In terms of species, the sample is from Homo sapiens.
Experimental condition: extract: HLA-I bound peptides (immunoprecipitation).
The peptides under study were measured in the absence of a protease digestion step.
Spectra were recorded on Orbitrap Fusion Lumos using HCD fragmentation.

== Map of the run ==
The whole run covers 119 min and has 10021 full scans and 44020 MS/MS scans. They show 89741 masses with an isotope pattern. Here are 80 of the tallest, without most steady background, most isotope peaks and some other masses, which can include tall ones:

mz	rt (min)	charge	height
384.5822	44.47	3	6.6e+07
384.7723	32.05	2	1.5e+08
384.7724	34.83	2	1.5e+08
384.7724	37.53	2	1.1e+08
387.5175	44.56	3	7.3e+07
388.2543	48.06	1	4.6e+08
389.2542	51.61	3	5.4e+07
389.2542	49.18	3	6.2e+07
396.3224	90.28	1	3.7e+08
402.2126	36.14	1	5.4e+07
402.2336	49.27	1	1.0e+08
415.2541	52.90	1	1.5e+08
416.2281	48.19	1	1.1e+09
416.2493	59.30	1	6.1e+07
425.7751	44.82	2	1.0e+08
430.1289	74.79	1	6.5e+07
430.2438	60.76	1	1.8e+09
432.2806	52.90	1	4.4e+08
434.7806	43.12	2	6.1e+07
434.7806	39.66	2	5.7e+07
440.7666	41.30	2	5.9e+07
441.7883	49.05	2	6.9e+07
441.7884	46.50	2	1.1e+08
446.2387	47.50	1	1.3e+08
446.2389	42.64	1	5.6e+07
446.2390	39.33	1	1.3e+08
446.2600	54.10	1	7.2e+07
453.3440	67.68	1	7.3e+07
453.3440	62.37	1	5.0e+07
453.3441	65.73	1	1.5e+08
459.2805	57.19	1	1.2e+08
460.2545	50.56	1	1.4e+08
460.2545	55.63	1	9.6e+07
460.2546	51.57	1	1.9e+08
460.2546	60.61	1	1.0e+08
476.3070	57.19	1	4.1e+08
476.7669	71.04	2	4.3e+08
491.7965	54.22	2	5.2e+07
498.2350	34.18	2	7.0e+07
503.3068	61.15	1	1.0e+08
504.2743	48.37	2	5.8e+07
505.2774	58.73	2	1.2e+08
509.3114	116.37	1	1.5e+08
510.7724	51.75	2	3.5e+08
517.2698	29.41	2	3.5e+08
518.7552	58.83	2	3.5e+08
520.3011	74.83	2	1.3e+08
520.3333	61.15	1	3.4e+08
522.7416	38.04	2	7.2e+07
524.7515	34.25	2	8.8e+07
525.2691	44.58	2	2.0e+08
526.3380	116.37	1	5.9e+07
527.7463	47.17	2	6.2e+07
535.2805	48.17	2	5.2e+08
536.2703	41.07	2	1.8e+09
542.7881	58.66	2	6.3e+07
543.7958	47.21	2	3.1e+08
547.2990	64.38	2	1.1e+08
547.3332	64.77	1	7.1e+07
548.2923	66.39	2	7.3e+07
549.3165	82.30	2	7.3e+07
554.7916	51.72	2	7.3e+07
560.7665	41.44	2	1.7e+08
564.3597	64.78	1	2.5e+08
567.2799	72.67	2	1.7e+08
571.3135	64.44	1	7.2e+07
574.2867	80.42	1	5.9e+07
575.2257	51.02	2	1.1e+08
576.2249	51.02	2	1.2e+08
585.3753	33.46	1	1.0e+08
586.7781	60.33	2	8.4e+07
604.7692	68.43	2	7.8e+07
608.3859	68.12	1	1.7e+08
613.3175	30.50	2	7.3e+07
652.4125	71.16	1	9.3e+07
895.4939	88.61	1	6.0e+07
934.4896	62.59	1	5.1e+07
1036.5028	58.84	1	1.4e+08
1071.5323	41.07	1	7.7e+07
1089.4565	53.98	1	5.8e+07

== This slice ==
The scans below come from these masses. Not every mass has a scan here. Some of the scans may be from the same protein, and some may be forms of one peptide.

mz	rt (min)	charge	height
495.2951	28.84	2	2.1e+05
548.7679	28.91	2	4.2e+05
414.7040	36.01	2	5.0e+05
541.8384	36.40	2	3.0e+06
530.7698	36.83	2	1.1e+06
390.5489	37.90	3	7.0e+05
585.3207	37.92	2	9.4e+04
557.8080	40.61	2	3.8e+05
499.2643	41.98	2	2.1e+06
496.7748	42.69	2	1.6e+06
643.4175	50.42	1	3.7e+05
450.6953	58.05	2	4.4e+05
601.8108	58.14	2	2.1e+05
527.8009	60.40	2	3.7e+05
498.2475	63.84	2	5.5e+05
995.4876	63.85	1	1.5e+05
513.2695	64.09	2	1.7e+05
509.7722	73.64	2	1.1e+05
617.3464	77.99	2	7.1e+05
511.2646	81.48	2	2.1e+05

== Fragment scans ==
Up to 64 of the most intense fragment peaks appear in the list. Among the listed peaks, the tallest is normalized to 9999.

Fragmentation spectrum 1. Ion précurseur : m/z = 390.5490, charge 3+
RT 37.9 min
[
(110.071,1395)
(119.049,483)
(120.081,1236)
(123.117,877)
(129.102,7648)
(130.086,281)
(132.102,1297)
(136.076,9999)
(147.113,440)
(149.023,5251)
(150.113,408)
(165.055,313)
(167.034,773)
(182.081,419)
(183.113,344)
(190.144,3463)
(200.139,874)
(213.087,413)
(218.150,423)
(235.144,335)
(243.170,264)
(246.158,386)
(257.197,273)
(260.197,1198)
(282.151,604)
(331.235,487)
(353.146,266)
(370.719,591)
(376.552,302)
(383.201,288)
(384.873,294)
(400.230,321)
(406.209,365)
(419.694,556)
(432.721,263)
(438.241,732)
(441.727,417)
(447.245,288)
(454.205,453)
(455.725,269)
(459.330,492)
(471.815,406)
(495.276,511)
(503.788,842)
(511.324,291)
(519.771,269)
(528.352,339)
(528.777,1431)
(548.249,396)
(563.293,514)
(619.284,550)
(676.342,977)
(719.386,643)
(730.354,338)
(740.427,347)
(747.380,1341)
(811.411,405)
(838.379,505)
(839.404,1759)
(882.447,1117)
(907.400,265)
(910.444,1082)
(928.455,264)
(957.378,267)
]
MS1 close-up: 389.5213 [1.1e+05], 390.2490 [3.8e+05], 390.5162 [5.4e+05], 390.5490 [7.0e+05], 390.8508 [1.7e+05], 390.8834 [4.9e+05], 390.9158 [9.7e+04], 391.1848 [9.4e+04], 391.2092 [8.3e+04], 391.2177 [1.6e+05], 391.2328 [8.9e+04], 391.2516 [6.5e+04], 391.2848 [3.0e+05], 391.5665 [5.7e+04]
Candidate: YKRDFEAKL
Certainty: firm, 99%
Protein: E3 ubiquitin-protein ligase HECW2 (HECW2, Q9P2P5)
Fragment annotation: 136.076 (imm Y); 839.404 (b6); 132.102 (y1); 120.081 (imm F); 260.197 (y2); 882.447 (a7); 910.444 (b7); 503.788 (y8²⁺); 282.151 (b4²⁺); 563.293 (b4); 495.276 (y8-NH3²⁺); 331.235 (y3); 811.411 (a6); 548.249 (int RDFE); 400.230 (int KRD); 384.873 (precursor-NH3³⁺); 455.725 (b7²⁺); 519.771 (b8²⁺); 243.170 (y2-NH3)

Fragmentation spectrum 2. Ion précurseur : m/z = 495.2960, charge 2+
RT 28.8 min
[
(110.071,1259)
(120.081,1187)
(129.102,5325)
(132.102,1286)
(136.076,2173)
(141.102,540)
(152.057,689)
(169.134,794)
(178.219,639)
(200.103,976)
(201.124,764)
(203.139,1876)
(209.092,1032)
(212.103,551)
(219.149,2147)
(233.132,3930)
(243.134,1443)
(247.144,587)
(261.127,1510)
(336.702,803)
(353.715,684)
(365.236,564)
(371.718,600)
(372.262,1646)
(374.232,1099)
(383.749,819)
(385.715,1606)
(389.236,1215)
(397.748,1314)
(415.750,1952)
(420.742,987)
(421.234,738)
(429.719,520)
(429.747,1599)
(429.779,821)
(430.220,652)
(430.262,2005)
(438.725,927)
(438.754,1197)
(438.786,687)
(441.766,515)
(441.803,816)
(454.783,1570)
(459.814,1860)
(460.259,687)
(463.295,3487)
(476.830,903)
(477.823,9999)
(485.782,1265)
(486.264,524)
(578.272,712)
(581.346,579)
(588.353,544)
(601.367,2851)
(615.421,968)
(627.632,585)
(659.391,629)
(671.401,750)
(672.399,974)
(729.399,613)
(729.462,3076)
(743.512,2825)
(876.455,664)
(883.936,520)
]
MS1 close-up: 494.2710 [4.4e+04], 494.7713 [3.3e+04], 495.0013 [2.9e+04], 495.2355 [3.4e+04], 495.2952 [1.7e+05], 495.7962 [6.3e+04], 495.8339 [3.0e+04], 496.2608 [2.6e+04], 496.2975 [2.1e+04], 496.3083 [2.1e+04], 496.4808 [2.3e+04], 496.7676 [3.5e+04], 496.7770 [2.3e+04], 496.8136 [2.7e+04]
Candidate: M[+15.9949]LKAKAQAL
Certainty: firm, 99%
Protein: Ragulator complex protein LAMTOR2 (LAMTOR2, Q9Y2Q5)
Fragment annotation: 233.132 (a2); 463.295 (precursor-CH4SO²⁺); 729.462 (y7); 601.367 (y6); 203.139 (y2); 385.715 (b7-NH3²⁺); 429.747 (b8²⁺); 261.127 (b2); 132.102 (y1); 420.742 (b8-H2O²⁺); 421.234 (b8-NH3²⁺); 460.259 (b4); 659.391 (b6); 365.236 (y7²⁺); 588.353 (b5)

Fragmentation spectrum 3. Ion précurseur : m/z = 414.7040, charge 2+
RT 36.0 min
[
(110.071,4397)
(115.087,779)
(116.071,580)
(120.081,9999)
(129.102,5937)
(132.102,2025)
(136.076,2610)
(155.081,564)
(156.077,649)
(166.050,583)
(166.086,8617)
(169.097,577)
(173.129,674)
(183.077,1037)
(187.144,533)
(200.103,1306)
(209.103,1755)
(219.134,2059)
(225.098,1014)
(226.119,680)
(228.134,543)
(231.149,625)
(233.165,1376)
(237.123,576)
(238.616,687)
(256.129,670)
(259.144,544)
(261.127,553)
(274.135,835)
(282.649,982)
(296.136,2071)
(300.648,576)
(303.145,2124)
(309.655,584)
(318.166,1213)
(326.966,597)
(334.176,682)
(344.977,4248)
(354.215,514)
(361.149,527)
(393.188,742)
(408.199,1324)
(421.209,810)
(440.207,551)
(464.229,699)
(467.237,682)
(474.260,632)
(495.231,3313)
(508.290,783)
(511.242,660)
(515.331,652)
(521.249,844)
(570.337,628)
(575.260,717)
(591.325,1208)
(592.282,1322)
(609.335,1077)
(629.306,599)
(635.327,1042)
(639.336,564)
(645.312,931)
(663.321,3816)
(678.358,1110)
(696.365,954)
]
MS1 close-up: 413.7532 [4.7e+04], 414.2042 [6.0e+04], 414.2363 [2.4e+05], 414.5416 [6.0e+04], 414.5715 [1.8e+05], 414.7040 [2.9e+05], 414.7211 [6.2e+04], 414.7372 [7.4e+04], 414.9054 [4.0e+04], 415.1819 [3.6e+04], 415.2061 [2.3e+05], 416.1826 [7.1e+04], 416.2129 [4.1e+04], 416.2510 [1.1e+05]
Candidate: AQAHSPAF
Certainty: firm, 99%
Protein: Monocyte differentiation antigen CD14 (CD14, P08571)
Fragment annotation: 120.081 (imm F); 166.086 (y1); 110.071 (imm H); 663.321 (b7); 495.231 (b5); 296.136 (int AHS); 209.103 (int AH); 408.199 (b4); 592.282 (b6); 200.103 (b2); 635.327 (a7); 183.077 (b2-NH3); 225.098 (int HS); 645.312 (b7-H2O); 421.209 (y4); 393.188 (int AHSP); 575.260 (b6-NH3); 334.176 (y3); 467.237 (a5); 256.129 (int SPA); 629.306 (y6); 169.097 (int PA); 237.123 (y2)

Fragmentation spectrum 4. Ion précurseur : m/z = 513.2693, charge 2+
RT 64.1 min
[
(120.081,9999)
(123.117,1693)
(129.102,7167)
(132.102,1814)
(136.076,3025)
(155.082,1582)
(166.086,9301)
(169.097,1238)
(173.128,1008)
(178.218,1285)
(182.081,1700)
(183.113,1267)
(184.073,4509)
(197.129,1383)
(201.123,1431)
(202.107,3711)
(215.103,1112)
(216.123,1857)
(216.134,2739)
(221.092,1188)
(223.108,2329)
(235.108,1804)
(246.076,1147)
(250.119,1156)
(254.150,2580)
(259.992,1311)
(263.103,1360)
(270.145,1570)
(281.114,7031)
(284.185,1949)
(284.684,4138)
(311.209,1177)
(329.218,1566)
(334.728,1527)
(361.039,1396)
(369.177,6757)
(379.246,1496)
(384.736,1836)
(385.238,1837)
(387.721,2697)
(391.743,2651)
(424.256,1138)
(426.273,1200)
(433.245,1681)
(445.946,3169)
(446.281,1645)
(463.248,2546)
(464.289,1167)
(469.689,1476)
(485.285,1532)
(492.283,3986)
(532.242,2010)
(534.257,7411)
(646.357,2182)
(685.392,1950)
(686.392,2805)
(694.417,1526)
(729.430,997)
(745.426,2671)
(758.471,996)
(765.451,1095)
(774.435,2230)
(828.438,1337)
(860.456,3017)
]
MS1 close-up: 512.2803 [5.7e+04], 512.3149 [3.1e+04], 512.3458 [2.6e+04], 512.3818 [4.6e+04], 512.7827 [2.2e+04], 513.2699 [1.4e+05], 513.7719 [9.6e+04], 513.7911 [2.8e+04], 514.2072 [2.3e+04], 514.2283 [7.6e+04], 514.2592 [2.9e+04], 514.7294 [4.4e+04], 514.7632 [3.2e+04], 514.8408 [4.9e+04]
Candidate: SKIYPGVDF
Certainty: firm, 99%
Protein: Plasma kallikrein (KLKB1, P03952)
Fragment annotation: 120.081 (imm F); 166.086 (y1); 534.257 (y5); 281.114 (y2); 369.177 (int PGVD); 492.283 (b4); 136.076 (imm Y); 860.456 (b8); 216.134 (b2); 745.426 (b7); 254.150 (int PGV); 646.357 (b6); 329.218 (b3); 263.103 (y2-H2O); 311.209 (b3-H2O); 464.289 (a4)

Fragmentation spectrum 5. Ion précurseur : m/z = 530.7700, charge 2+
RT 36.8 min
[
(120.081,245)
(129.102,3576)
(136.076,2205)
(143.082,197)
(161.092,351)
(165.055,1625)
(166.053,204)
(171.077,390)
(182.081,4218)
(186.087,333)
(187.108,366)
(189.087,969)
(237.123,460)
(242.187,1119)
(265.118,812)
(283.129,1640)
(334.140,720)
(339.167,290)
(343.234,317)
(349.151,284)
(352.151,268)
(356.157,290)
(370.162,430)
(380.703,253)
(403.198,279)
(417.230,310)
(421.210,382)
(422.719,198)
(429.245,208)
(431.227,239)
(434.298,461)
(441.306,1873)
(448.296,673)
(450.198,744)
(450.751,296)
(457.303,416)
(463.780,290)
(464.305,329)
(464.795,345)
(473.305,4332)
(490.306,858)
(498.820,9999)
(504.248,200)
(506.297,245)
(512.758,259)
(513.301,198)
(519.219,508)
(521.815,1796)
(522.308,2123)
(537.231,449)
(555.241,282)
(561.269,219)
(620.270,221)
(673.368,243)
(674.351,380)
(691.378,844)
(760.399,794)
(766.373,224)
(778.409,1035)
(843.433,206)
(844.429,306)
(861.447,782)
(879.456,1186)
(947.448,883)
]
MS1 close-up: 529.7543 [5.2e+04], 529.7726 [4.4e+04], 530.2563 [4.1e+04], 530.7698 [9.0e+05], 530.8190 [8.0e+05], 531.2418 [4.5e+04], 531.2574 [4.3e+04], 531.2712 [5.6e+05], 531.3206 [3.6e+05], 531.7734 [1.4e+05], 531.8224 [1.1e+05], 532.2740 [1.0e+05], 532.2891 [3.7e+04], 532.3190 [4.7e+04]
Candidate: LKTYGQSTY
Certainty: firm, 99%
Protein: 26S proteasome regulatory subunit 7 (PSMC2, P35998)
Fragment annotation: 182.081 (y1); 136.076 (imm Y); 283.129 (y2); 879.456 (b8); 242.187 (b2); 778.409 (b7); 947.448 (y8); 691.378 (b6); 265.118 (y2-H2O); 760.399 (b7-H2O); 861.447 (b8-H2O); 450.198 (int TYGQ); 537.231 (y5-H2O); 370.162 (y3); 674.351 (b6-NH3); 343.234 (b3); 349.151 (int YGQ); 555.241 (y5); 352.151 (y3-H2O); 380.703 (b7-H2O²⁺); 506.297 (b4); 673.368 (b6-H2O); 431.227 (b8-H2O²⁺)

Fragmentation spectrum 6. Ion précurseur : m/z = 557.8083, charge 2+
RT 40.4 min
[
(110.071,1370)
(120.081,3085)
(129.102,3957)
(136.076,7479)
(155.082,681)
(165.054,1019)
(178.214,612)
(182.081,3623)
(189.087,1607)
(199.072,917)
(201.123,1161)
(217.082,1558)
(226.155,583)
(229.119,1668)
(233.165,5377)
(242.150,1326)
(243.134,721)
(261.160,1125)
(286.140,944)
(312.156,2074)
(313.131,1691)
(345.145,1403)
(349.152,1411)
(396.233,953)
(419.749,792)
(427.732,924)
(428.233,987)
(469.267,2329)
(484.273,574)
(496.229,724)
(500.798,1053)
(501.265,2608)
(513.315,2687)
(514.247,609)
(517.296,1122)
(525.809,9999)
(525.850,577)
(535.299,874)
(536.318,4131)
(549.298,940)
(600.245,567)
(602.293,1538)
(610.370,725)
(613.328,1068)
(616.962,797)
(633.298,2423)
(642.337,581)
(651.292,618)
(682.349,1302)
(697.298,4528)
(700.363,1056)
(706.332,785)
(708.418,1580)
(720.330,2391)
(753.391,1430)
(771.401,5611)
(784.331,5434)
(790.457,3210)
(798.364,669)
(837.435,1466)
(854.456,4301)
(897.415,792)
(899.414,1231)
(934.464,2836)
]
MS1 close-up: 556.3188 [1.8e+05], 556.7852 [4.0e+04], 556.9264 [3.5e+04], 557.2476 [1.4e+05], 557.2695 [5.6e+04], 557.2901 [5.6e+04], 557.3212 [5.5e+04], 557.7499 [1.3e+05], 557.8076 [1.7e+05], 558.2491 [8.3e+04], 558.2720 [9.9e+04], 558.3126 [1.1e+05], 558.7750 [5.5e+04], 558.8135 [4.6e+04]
Candidate: FIYRKM[+15.9949]QL
Certainty: firm, 99%
Protein: Atrial natriuretic peptide receptor 1 (NPR1, P16066)
Fragment annotation: 525.809 (precursor-CH4SO²⁺); 136.076 (imm Y); 233.165 (a2); 854.456 (y6); 790.457 (y6-CH4SO); 120.081 (imm F); 708.418 (b5); 242.150 (y2-H2O); 261.160 (b2); 428.233 (b6²⁺); 396.233 (a3); 549.298 (precursor-NH3²⁺); 427.732 (y6²⁺); 243.134 (y2-NH3); 484.273 (y7²⁺)
Looks chimeric with: KAAEAAASAYY/2 at m/z 558.27, with 182.081 (y1); 345.145 (y2); 613.328 (b7); 700.363 (b8); 771.401 (b9); 934.464 (b10)

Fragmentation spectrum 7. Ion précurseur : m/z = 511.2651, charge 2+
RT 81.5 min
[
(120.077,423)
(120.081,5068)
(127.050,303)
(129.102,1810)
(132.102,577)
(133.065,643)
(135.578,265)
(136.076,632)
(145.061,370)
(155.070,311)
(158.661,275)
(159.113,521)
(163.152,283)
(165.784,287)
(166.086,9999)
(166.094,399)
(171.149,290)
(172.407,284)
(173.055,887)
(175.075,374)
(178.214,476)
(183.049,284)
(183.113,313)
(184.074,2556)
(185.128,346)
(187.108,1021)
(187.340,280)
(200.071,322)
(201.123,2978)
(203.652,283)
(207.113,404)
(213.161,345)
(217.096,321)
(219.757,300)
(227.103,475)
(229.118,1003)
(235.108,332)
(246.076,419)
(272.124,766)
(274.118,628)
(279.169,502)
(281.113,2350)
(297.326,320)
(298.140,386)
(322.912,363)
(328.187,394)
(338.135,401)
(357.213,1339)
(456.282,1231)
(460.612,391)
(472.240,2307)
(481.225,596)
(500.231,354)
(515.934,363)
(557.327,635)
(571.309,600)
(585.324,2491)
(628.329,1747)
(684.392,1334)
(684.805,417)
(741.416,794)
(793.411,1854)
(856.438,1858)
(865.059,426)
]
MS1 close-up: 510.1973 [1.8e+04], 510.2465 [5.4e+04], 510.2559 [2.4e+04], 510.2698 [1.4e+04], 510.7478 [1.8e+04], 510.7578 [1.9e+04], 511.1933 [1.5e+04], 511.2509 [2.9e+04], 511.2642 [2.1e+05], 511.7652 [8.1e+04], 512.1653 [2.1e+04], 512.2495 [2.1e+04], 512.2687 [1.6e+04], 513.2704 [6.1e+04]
Candidate: DLKDIVGDF
Certainty: firm, 99%
Protein: Mitochondrial enolase superfamily member 1 (ENOSF1, Q7L5Y1)
Fragment annotation: 166.086 (y1); 120.081 (imm F); 201.123 (a2); 585.324 (b5); 281.113 (y2); 472.240 (b4); 856.438 (b8); 793.411 (y7); 357.213 (b3); 684.392 (b6); 456.282 (int KDIV); 229.118 (b2); 173.055 (int GD); 741.416 (b7); 272.124 (int VGD); 557.327 (a5); 338.135 (y3); 328.187 (int DIV); 145.061 (int GD-CO); 213.161 (int IV)

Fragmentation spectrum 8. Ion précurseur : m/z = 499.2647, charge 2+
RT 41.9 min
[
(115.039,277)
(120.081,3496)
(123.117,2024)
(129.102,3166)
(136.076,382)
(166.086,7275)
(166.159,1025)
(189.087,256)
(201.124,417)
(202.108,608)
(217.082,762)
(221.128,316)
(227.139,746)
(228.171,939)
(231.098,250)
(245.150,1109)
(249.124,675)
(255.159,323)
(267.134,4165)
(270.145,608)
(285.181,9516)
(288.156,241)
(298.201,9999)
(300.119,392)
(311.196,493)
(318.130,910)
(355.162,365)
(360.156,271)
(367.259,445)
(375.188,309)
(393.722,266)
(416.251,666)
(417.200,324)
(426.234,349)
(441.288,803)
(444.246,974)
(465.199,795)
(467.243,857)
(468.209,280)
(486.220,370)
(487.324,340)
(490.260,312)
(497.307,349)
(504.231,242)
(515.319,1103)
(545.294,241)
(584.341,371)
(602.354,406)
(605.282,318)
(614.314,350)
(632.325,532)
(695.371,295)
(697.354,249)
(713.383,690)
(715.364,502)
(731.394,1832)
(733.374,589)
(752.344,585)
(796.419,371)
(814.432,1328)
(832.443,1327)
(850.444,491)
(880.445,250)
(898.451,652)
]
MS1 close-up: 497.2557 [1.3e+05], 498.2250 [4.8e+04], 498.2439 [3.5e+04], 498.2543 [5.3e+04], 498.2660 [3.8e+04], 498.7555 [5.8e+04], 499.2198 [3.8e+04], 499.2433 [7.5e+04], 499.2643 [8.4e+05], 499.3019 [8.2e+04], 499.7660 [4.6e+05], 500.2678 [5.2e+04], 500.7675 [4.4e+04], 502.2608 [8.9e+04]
Candidate: VKSTVSETF
Certainty: firm, 99%
Protein: SLIT-ROBO Rho GTPase-activating protein 2 (SRGAP2, O75044) (or a close relative)
Fragment annotation: 166.086 (y1); 267.134 (y2); 120.081 (imm F); 731.394 (b7); 814.432 (b8-H2O); 832.443 (b8); 515.319 (b5); 228.171 (b2); 318.130 (int SET); 465.199 (y4-H2O); 713.383 (b7-H2O); 249.124 (y2-H2O); 416.251 (b4); 898.451 (y8); 270.145 (int STV-H2O); 752.344 (y7-H2O); 602.354 (b6); 300.119 (int SET-H2O); 584.341 (b6-H2O); 497.307 (b5-H2O); 487.324 (a5); 417.200 (int TVSE); 490.260 (precursor-H2O²⁺); 375.188 (int STVS); 880.445 (y8-H2O); 288.156 (int STV)

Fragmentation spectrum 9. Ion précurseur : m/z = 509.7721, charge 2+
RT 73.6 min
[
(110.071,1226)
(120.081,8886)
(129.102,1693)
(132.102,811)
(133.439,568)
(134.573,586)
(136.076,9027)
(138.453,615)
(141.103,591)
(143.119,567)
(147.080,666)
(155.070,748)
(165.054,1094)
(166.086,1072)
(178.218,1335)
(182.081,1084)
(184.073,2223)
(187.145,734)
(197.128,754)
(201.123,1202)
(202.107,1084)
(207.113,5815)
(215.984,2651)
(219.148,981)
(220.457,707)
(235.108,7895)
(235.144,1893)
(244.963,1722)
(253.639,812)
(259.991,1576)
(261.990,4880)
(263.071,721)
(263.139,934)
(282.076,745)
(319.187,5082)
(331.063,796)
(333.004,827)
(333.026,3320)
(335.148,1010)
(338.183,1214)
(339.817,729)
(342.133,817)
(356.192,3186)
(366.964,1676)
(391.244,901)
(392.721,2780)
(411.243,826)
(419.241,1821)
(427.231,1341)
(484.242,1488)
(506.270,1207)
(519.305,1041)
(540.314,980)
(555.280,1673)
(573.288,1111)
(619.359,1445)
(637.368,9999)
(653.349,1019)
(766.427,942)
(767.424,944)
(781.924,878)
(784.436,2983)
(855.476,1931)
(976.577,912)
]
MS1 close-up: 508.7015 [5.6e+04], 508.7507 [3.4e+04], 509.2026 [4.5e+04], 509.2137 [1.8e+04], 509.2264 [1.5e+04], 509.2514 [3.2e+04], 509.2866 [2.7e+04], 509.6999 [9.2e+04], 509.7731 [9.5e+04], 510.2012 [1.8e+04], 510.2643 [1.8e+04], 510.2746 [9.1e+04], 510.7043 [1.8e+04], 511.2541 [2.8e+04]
Candidate: YAFPLAHSL
Certainty: firm, 99%
Protein: Myotubularin (MTM1, Q13496)
Fragment annotation: 637.368 (y6); 136.076 (imm Y); 120.081 (imm F); 235.108 (b2); 207.113 (a2); 319.187 (y6²⁺); 356.192 (y3); 784.436 (y7); 392.721 (y7²⁺); 855.476 (y8); 419.241 (int PLAH); 619.359 (y6-H2O); 427.231 (y4); 110.071 (imm H); 338.183 (y3-H2O); 506.270 (int PLAHS); 201.123 (y2-H2O); 540.314 (y5); 767.424 (y7-H2O iso1); 766.427 (y7-H2O); 132.102 (y1)

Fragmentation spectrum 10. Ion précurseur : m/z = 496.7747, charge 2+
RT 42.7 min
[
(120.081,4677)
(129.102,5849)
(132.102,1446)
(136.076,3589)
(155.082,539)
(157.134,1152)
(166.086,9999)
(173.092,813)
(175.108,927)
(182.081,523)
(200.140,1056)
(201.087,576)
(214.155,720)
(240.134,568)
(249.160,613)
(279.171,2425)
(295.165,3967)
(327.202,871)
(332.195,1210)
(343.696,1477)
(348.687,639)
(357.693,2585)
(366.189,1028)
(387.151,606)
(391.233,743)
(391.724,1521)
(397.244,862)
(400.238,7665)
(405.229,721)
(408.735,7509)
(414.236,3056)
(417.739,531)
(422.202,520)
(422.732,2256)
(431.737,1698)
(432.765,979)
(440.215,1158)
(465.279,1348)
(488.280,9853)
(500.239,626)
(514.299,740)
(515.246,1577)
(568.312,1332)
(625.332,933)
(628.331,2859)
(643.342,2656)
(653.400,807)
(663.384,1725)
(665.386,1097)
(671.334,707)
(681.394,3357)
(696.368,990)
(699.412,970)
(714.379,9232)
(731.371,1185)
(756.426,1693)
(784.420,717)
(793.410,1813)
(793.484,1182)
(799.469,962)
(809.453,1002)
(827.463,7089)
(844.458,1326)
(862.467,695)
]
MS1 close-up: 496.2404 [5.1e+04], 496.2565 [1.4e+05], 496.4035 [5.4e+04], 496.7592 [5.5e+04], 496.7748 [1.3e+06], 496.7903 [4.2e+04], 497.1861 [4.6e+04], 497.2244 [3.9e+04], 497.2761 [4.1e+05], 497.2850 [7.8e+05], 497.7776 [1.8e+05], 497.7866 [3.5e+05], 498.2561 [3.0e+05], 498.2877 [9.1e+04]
Candidate: AKKGEEALF
Certainty: good, 85%
Protein: Translocation protein SEC62 (SEC62, Q99442)
Fragment annotation: 166.086 (y1); 714.379 (b7); 827.463 (b8); 120.081 (imm F); 414.236 (b8²⁺); 643.342 (b6); 357.693 (b7²⁺); 279.171 (y2); 793.410 (y7); 332.195 (y3-H2O); 200.140 (b2); 809.453 (b8-H2O); 696.368 (b7-H2O); 799.469 (a8); 625.332 (b6-H2O); 514.299 (b5); 405.229 (b8-H2O²⁺); 348.687 (b7-H2O²⁺); 387.151 (int GEEA)

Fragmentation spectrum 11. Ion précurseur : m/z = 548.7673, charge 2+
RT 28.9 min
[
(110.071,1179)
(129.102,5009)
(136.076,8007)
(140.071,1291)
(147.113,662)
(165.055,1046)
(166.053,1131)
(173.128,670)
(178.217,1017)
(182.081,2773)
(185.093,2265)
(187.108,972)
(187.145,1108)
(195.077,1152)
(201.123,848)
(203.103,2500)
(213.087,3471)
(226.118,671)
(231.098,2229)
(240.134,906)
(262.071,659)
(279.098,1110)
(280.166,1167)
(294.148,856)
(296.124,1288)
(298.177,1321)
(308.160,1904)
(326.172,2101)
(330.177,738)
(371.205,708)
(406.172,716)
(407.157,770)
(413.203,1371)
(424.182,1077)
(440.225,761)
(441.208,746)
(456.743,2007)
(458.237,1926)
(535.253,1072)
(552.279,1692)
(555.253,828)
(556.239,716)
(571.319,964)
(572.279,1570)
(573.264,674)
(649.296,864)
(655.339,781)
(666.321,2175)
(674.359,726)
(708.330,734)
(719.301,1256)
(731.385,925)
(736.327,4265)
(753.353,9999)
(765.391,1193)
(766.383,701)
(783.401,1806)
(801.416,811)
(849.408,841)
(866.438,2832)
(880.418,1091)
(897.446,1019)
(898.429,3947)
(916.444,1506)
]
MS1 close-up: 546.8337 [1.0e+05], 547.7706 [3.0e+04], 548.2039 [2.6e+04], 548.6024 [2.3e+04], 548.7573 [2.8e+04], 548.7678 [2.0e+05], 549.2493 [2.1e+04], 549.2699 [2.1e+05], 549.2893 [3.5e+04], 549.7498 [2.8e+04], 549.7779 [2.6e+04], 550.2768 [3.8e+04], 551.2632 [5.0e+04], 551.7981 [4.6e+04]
Candidate: ETISNKQNY
Certainty: firm, 99%
Protein: dTDP-D-glucose 4,6-dehydratase (TGDS, O95455)
Fragment annotation: 753.353 (y6); 136.076 (imm Y); 736.327 (y6-NH3); 898.429 (b8-NH3); 213.087 (b2-H2O); 866.438 (y7); 182.081 (y1); 203.103 (a2); 231.098 (b2); 666.321 (y5); 326.172 (b3-H2O); 458.237 (int SNKQ); 783.401 (b7-H2O); 552.279 (y4); 413.203 (b4-H2O); 296.124 (y2); 279.098 (y2-NH3); 424.182 (y3); 535.253 (y4-NH3); 897.446 (b8-H2O); 649.296 (y5-NH3); 201.123 (int IS); 849.408 (y7-NH3); 801.416 (b7); 655.339 (b6-H2O); 407.157 (y3-NH3); 330.177 (int SNK); 406.172 (y3-H2O); 371.205 (int NKQ); 173.128 (int IS-CO)

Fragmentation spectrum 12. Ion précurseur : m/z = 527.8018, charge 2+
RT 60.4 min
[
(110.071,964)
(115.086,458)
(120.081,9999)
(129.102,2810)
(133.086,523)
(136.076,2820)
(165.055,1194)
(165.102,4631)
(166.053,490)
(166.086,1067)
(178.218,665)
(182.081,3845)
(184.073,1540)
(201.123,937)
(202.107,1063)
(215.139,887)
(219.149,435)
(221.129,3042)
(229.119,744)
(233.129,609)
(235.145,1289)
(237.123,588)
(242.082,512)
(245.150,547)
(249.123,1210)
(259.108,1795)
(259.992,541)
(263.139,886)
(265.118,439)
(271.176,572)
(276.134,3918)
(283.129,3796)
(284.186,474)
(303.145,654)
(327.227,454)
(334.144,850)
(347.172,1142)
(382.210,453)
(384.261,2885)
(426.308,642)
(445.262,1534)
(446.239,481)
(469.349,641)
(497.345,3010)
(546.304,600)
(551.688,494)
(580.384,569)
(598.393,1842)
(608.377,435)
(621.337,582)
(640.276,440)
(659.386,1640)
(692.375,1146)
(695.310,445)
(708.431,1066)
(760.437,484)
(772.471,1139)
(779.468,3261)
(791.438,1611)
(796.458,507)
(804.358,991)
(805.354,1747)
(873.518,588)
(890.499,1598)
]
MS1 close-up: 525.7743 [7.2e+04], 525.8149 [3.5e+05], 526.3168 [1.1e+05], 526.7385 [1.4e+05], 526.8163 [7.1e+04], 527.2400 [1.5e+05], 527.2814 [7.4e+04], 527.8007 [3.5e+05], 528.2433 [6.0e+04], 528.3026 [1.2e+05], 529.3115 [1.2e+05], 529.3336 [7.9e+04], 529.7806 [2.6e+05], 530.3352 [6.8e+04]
Candidate: FQAAKIITY
Certainty: firm, 99%
Protein: Atrial natriuretic peptide receptor 1 (NPR1, P16066)
Fragment annotation: 120.081 (imm F); 276.134 (b2); 182.081 (y1); 283.129 (y2); 779.468 (y7); 384.261 (int AAKI); 136.076 (imm Y); 259.108 (b2-NH3); 659.386 (b6); 890.499 (y8-NH3); 445.262 (y8-H2O²⁺); 347.172 (b3); 772.471 (b7); 708.431 (y6); 215.139 (int IT); 426.308 (int AKII); 546.304 (b5); 873.518 (b8); 271.176 (int AAK); 265.118 (y2-H2O)

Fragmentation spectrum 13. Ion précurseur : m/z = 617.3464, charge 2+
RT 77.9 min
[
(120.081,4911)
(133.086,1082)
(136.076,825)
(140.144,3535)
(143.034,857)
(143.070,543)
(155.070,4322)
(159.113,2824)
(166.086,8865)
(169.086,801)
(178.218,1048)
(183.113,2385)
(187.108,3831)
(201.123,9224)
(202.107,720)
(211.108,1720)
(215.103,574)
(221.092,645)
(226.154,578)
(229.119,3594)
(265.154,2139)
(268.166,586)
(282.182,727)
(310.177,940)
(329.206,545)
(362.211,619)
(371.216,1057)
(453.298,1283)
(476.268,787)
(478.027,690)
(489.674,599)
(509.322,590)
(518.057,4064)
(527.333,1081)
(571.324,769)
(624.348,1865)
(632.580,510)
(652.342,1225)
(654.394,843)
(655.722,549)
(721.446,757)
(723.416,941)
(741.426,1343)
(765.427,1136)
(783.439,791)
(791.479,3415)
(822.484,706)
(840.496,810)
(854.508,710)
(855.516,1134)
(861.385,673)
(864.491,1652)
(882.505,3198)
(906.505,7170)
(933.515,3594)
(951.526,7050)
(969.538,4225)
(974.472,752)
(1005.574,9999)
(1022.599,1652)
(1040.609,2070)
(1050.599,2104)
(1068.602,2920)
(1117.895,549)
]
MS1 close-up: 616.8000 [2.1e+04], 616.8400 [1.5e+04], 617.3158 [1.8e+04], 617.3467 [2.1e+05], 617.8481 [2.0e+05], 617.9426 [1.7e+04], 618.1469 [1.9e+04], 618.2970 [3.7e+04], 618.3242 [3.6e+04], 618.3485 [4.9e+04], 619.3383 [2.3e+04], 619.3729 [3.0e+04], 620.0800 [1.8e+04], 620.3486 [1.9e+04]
Candidate: EVVDARLVSVF
Certainty: firm, 99%
Protein: E3 ubiquitin-protein ligase HECW2 (HECW2, Q9P2P5)
Fragment annotation: 1005.574 (y9); 201.123 (a2); 166.086 (y1); 906.505 (y8); 951.526 (b9-H2O); 120.081 (imm F); 969.538 (b9); 187.108 (int VS); 229.119 (b2); 791.479 (y7); 882.505 (b8); 1068.602 (b10); 159.113 (int VS-CO); 265.154 (y2); 1050.599 (b10-H2O); 1040.609 (a10); 211.108 (b2-H2O); 864.491 (b8-H2O); 652.342 (b6-H2O); 765.427 (b7-H2O); 310.177 (b3-H2O); 783.439 (b7); 476.268 (b9-H2O²⁺); 854.508 (a8); 215.103 (int VD)

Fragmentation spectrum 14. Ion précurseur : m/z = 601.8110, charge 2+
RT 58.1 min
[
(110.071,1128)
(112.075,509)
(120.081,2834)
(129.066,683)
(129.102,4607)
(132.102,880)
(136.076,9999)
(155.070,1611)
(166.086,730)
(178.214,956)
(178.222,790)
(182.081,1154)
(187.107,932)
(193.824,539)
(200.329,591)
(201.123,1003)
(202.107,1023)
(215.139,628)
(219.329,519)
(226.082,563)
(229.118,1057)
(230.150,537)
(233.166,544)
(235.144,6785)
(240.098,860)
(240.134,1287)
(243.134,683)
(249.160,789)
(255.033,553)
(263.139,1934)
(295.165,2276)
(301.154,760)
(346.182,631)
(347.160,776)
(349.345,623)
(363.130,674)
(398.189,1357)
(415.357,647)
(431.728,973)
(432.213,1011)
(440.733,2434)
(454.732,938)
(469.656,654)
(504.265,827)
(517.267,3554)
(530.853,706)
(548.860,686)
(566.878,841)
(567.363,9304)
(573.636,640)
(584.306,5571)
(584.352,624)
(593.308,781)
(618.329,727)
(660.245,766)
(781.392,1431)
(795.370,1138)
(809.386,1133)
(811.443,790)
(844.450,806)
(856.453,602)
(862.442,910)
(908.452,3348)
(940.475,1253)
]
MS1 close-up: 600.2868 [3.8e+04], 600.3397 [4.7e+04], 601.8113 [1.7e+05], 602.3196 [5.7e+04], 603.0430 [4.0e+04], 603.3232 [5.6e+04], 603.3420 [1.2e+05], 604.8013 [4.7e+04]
Candidate: VYEKQM[+15.9949]LYL
Certainty: good, 85%
Protein: Integrin alpha-L (ITGAL, P20701)
Fragment annotation: 136.076 (imm Y); 235.144 (a2); 908.452 (b7); 295.165 (y2); 263.139 (b2); 398.189 (b6²⁺); 940.475 (y7); 795.370 (b6); 454.732 (b7²⁺); 132.102 (y1); 844.450 (b7-CH4SO); 811.443 (y6)

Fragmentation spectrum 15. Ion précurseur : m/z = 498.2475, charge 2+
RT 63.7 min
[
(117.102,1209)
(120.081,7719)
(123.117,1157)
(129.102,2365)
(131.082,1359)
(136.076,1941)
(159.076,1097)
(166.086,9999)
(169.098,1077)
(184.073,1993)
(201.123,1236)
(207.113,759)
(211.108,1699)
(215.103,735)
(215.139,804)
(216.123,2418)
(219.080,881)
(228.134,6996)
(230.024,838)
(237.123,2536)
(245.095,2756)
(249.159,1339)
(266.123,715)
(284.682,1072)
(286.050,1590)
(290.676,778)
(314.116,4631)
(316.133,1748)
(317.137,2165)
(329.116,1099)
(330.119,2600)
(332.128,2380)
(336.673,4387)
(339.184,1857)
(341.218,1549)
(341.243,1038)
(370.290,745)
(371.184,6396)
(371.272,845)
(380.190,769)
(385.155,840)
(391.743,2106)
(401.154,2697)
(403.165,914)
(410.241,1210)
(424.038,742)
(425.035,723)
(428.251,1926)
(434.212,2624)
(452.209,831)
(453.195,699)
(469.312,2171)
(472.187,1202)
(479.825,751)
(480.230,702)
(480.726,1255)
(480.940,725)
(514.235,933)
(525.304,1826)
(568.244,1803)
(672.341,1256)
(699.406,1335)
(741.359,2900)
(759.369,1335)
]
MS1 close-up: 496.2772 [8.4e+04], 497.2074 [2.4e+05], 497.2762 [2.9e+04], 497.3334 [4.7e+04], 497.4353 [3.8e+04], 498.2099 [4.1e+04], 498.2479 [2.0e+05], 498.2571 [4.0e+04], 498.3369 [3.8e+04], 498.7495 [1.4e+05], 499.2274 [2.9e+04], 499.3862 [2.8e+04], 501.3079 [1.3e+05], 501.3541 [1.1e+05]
Candidate: VQISPM[+15.9949]SAF
Certainty: firm, 99%
Protein: E3 ubiquitin-protein ligase HECW2 (HECW2, Q9P2P5) (or a close relative)
Fragment annotation: 166.086 (y1); 120.081 (imm F); 228.134 (b2); 314.116 (int SPM[+15.9949]-H2O); 741.359 (b7-H2O); 237.123 (y2); 332.128 (int SPM[+15.9949]); 428.251 (b4); 525.304 (b5); 568.244 (y5); 211.108 (b2-NH3); 341.218 (b3); 759.369 (b7); 672.341 (b6); 410.241 (b4-H2O); 403.165 (int PM[+15.9949]SA)

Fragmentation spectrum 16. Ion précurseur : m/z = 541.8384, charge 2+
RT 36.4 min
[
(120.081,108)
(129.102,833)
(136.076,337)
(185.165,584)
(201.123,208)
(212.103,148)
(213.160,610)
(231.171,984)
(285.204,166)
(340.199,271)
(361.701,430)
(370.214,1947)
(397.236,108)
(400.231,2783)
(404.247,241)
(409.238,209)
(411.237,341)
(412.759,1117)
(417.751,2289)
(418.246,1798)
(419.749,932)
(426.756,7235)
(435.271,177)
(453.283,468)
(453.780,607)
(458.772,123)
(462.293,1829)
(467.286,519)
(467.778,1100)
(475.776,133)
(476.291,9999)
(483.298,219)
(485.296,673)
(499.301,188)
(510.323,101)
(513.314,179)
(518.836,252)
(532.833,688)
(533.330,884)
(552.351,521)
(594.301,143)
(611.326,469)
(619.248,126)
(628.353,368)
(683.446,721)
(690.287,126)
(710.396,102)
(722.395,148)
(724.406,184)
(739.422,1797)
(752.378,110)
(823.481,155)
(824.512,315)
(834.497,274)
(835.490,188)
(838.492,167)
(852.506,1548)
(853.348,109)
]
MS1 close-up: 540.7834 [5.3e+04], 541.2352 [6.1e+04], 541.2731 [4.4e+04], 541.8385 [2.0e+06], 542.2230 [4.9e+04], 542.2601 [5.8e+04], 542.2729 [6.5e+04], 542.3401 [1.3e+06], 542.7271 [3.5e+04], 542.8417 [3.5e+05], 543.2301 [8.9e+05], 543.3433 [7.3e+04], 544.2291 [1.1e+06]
Candidate: RKDPNKLVL
Certainty: firm, 99%
Protein: Glutamine synthetase (GLUL, P15104)
Fragment annotation: 476.291 (b8²⁺); 426.756 (b7²⁺); 400.231 (b3); 417.751 (b7-H2O²⁺); 370.214 (b6²⁺); 418.246 (b7-NH3²⁺); 739.422 (b6); 852.506 (b7); 467.778 (b8-NH3²⁺); 231.171 (y2); 533.330 (precursor-NH3²⁺); 683.446 (y6); 532.833 (precursor-H2O²⁺); 213.160 (y2-H2O); 552.351 (int PNKLV); 467.286 (b8-H2O²⁺); 611.326 (b5); 453.283 (int PNKL); 361.701 (b6-NH3²⁺); 824.512 (a7); 834.497 (b7-H2O); 340.199 (int PNK); 285.204 (b2); 212.103 (int PN); 722.395 (b6-NH3); 594.301 (b5-NH3)

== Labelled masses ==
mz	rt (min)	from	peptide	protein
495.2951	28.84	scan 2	M[+15.9949]LKAKAQAL	LAMTOR2
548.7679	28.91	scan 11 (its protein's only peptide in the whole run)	ETISNKQNY	TGDS (rests on one peptide)
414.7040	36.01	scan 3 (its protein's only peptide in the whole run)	AQAHSPAF	CD14 (rests on one peptide)
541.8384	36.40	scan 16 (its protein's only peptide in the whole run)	RKDPNKLVL	GLUL (rests on one peptide)
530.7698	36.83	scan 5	LKTYGQSTY	PSMC2
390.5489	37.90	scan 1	YKRDFEAKL	HECW2
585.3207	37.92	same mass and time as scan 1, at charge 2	YKRDFEAKL	HECW2
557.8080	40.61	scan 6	FIYRKM[+15.9949]QL	NPR1
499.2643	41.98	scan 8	VKSTVSETF	SRGAP2 (or a close relative)
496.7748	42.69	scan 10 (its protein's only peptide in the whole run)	AKKGEEALF	SEC62 (rests on one peptide)
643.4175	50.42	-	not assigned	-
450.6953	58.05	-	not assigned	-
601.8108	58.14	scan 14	VYEKQM[+15.9949]LYL	ITGAL
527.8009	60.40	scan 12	FQAAKIITY	NPR1
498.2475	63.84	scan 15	VQISPM[+15.9949]SAF	HECW2 (or a close relative)
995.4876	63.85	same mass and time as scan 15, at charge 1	VQISPM[+15.9949]SAF	HECW2 (or a close relative)
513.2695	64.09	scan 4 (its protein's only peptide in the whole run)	SKIYPGVDF	KLKB1 (rests on one peptide)
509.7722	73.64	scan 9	YAFPLAHSL	MTM1
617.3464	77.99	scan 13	EVVDARLVSVF	HECW2
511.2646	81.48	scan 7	DLKDIVGDF	ENOSF1

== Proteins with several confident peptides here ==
- Scans 1, 13 and 15: 3 peptides of E3 ubiquitin-protein ligase HECW2 (HECW2, Q9P2P5). These scans cover residues 1189-1197, 1291-1299 and 1431-1441 of its 1572 residues. 1 of the peptides could also come from a close relative.
- Scans 6 and 12: 2 peptides of Atrial natriuretic peptide receptor 1 (NPR1, P16066). These scans cover residues 306-314 and 492-499 of its 1061 residues.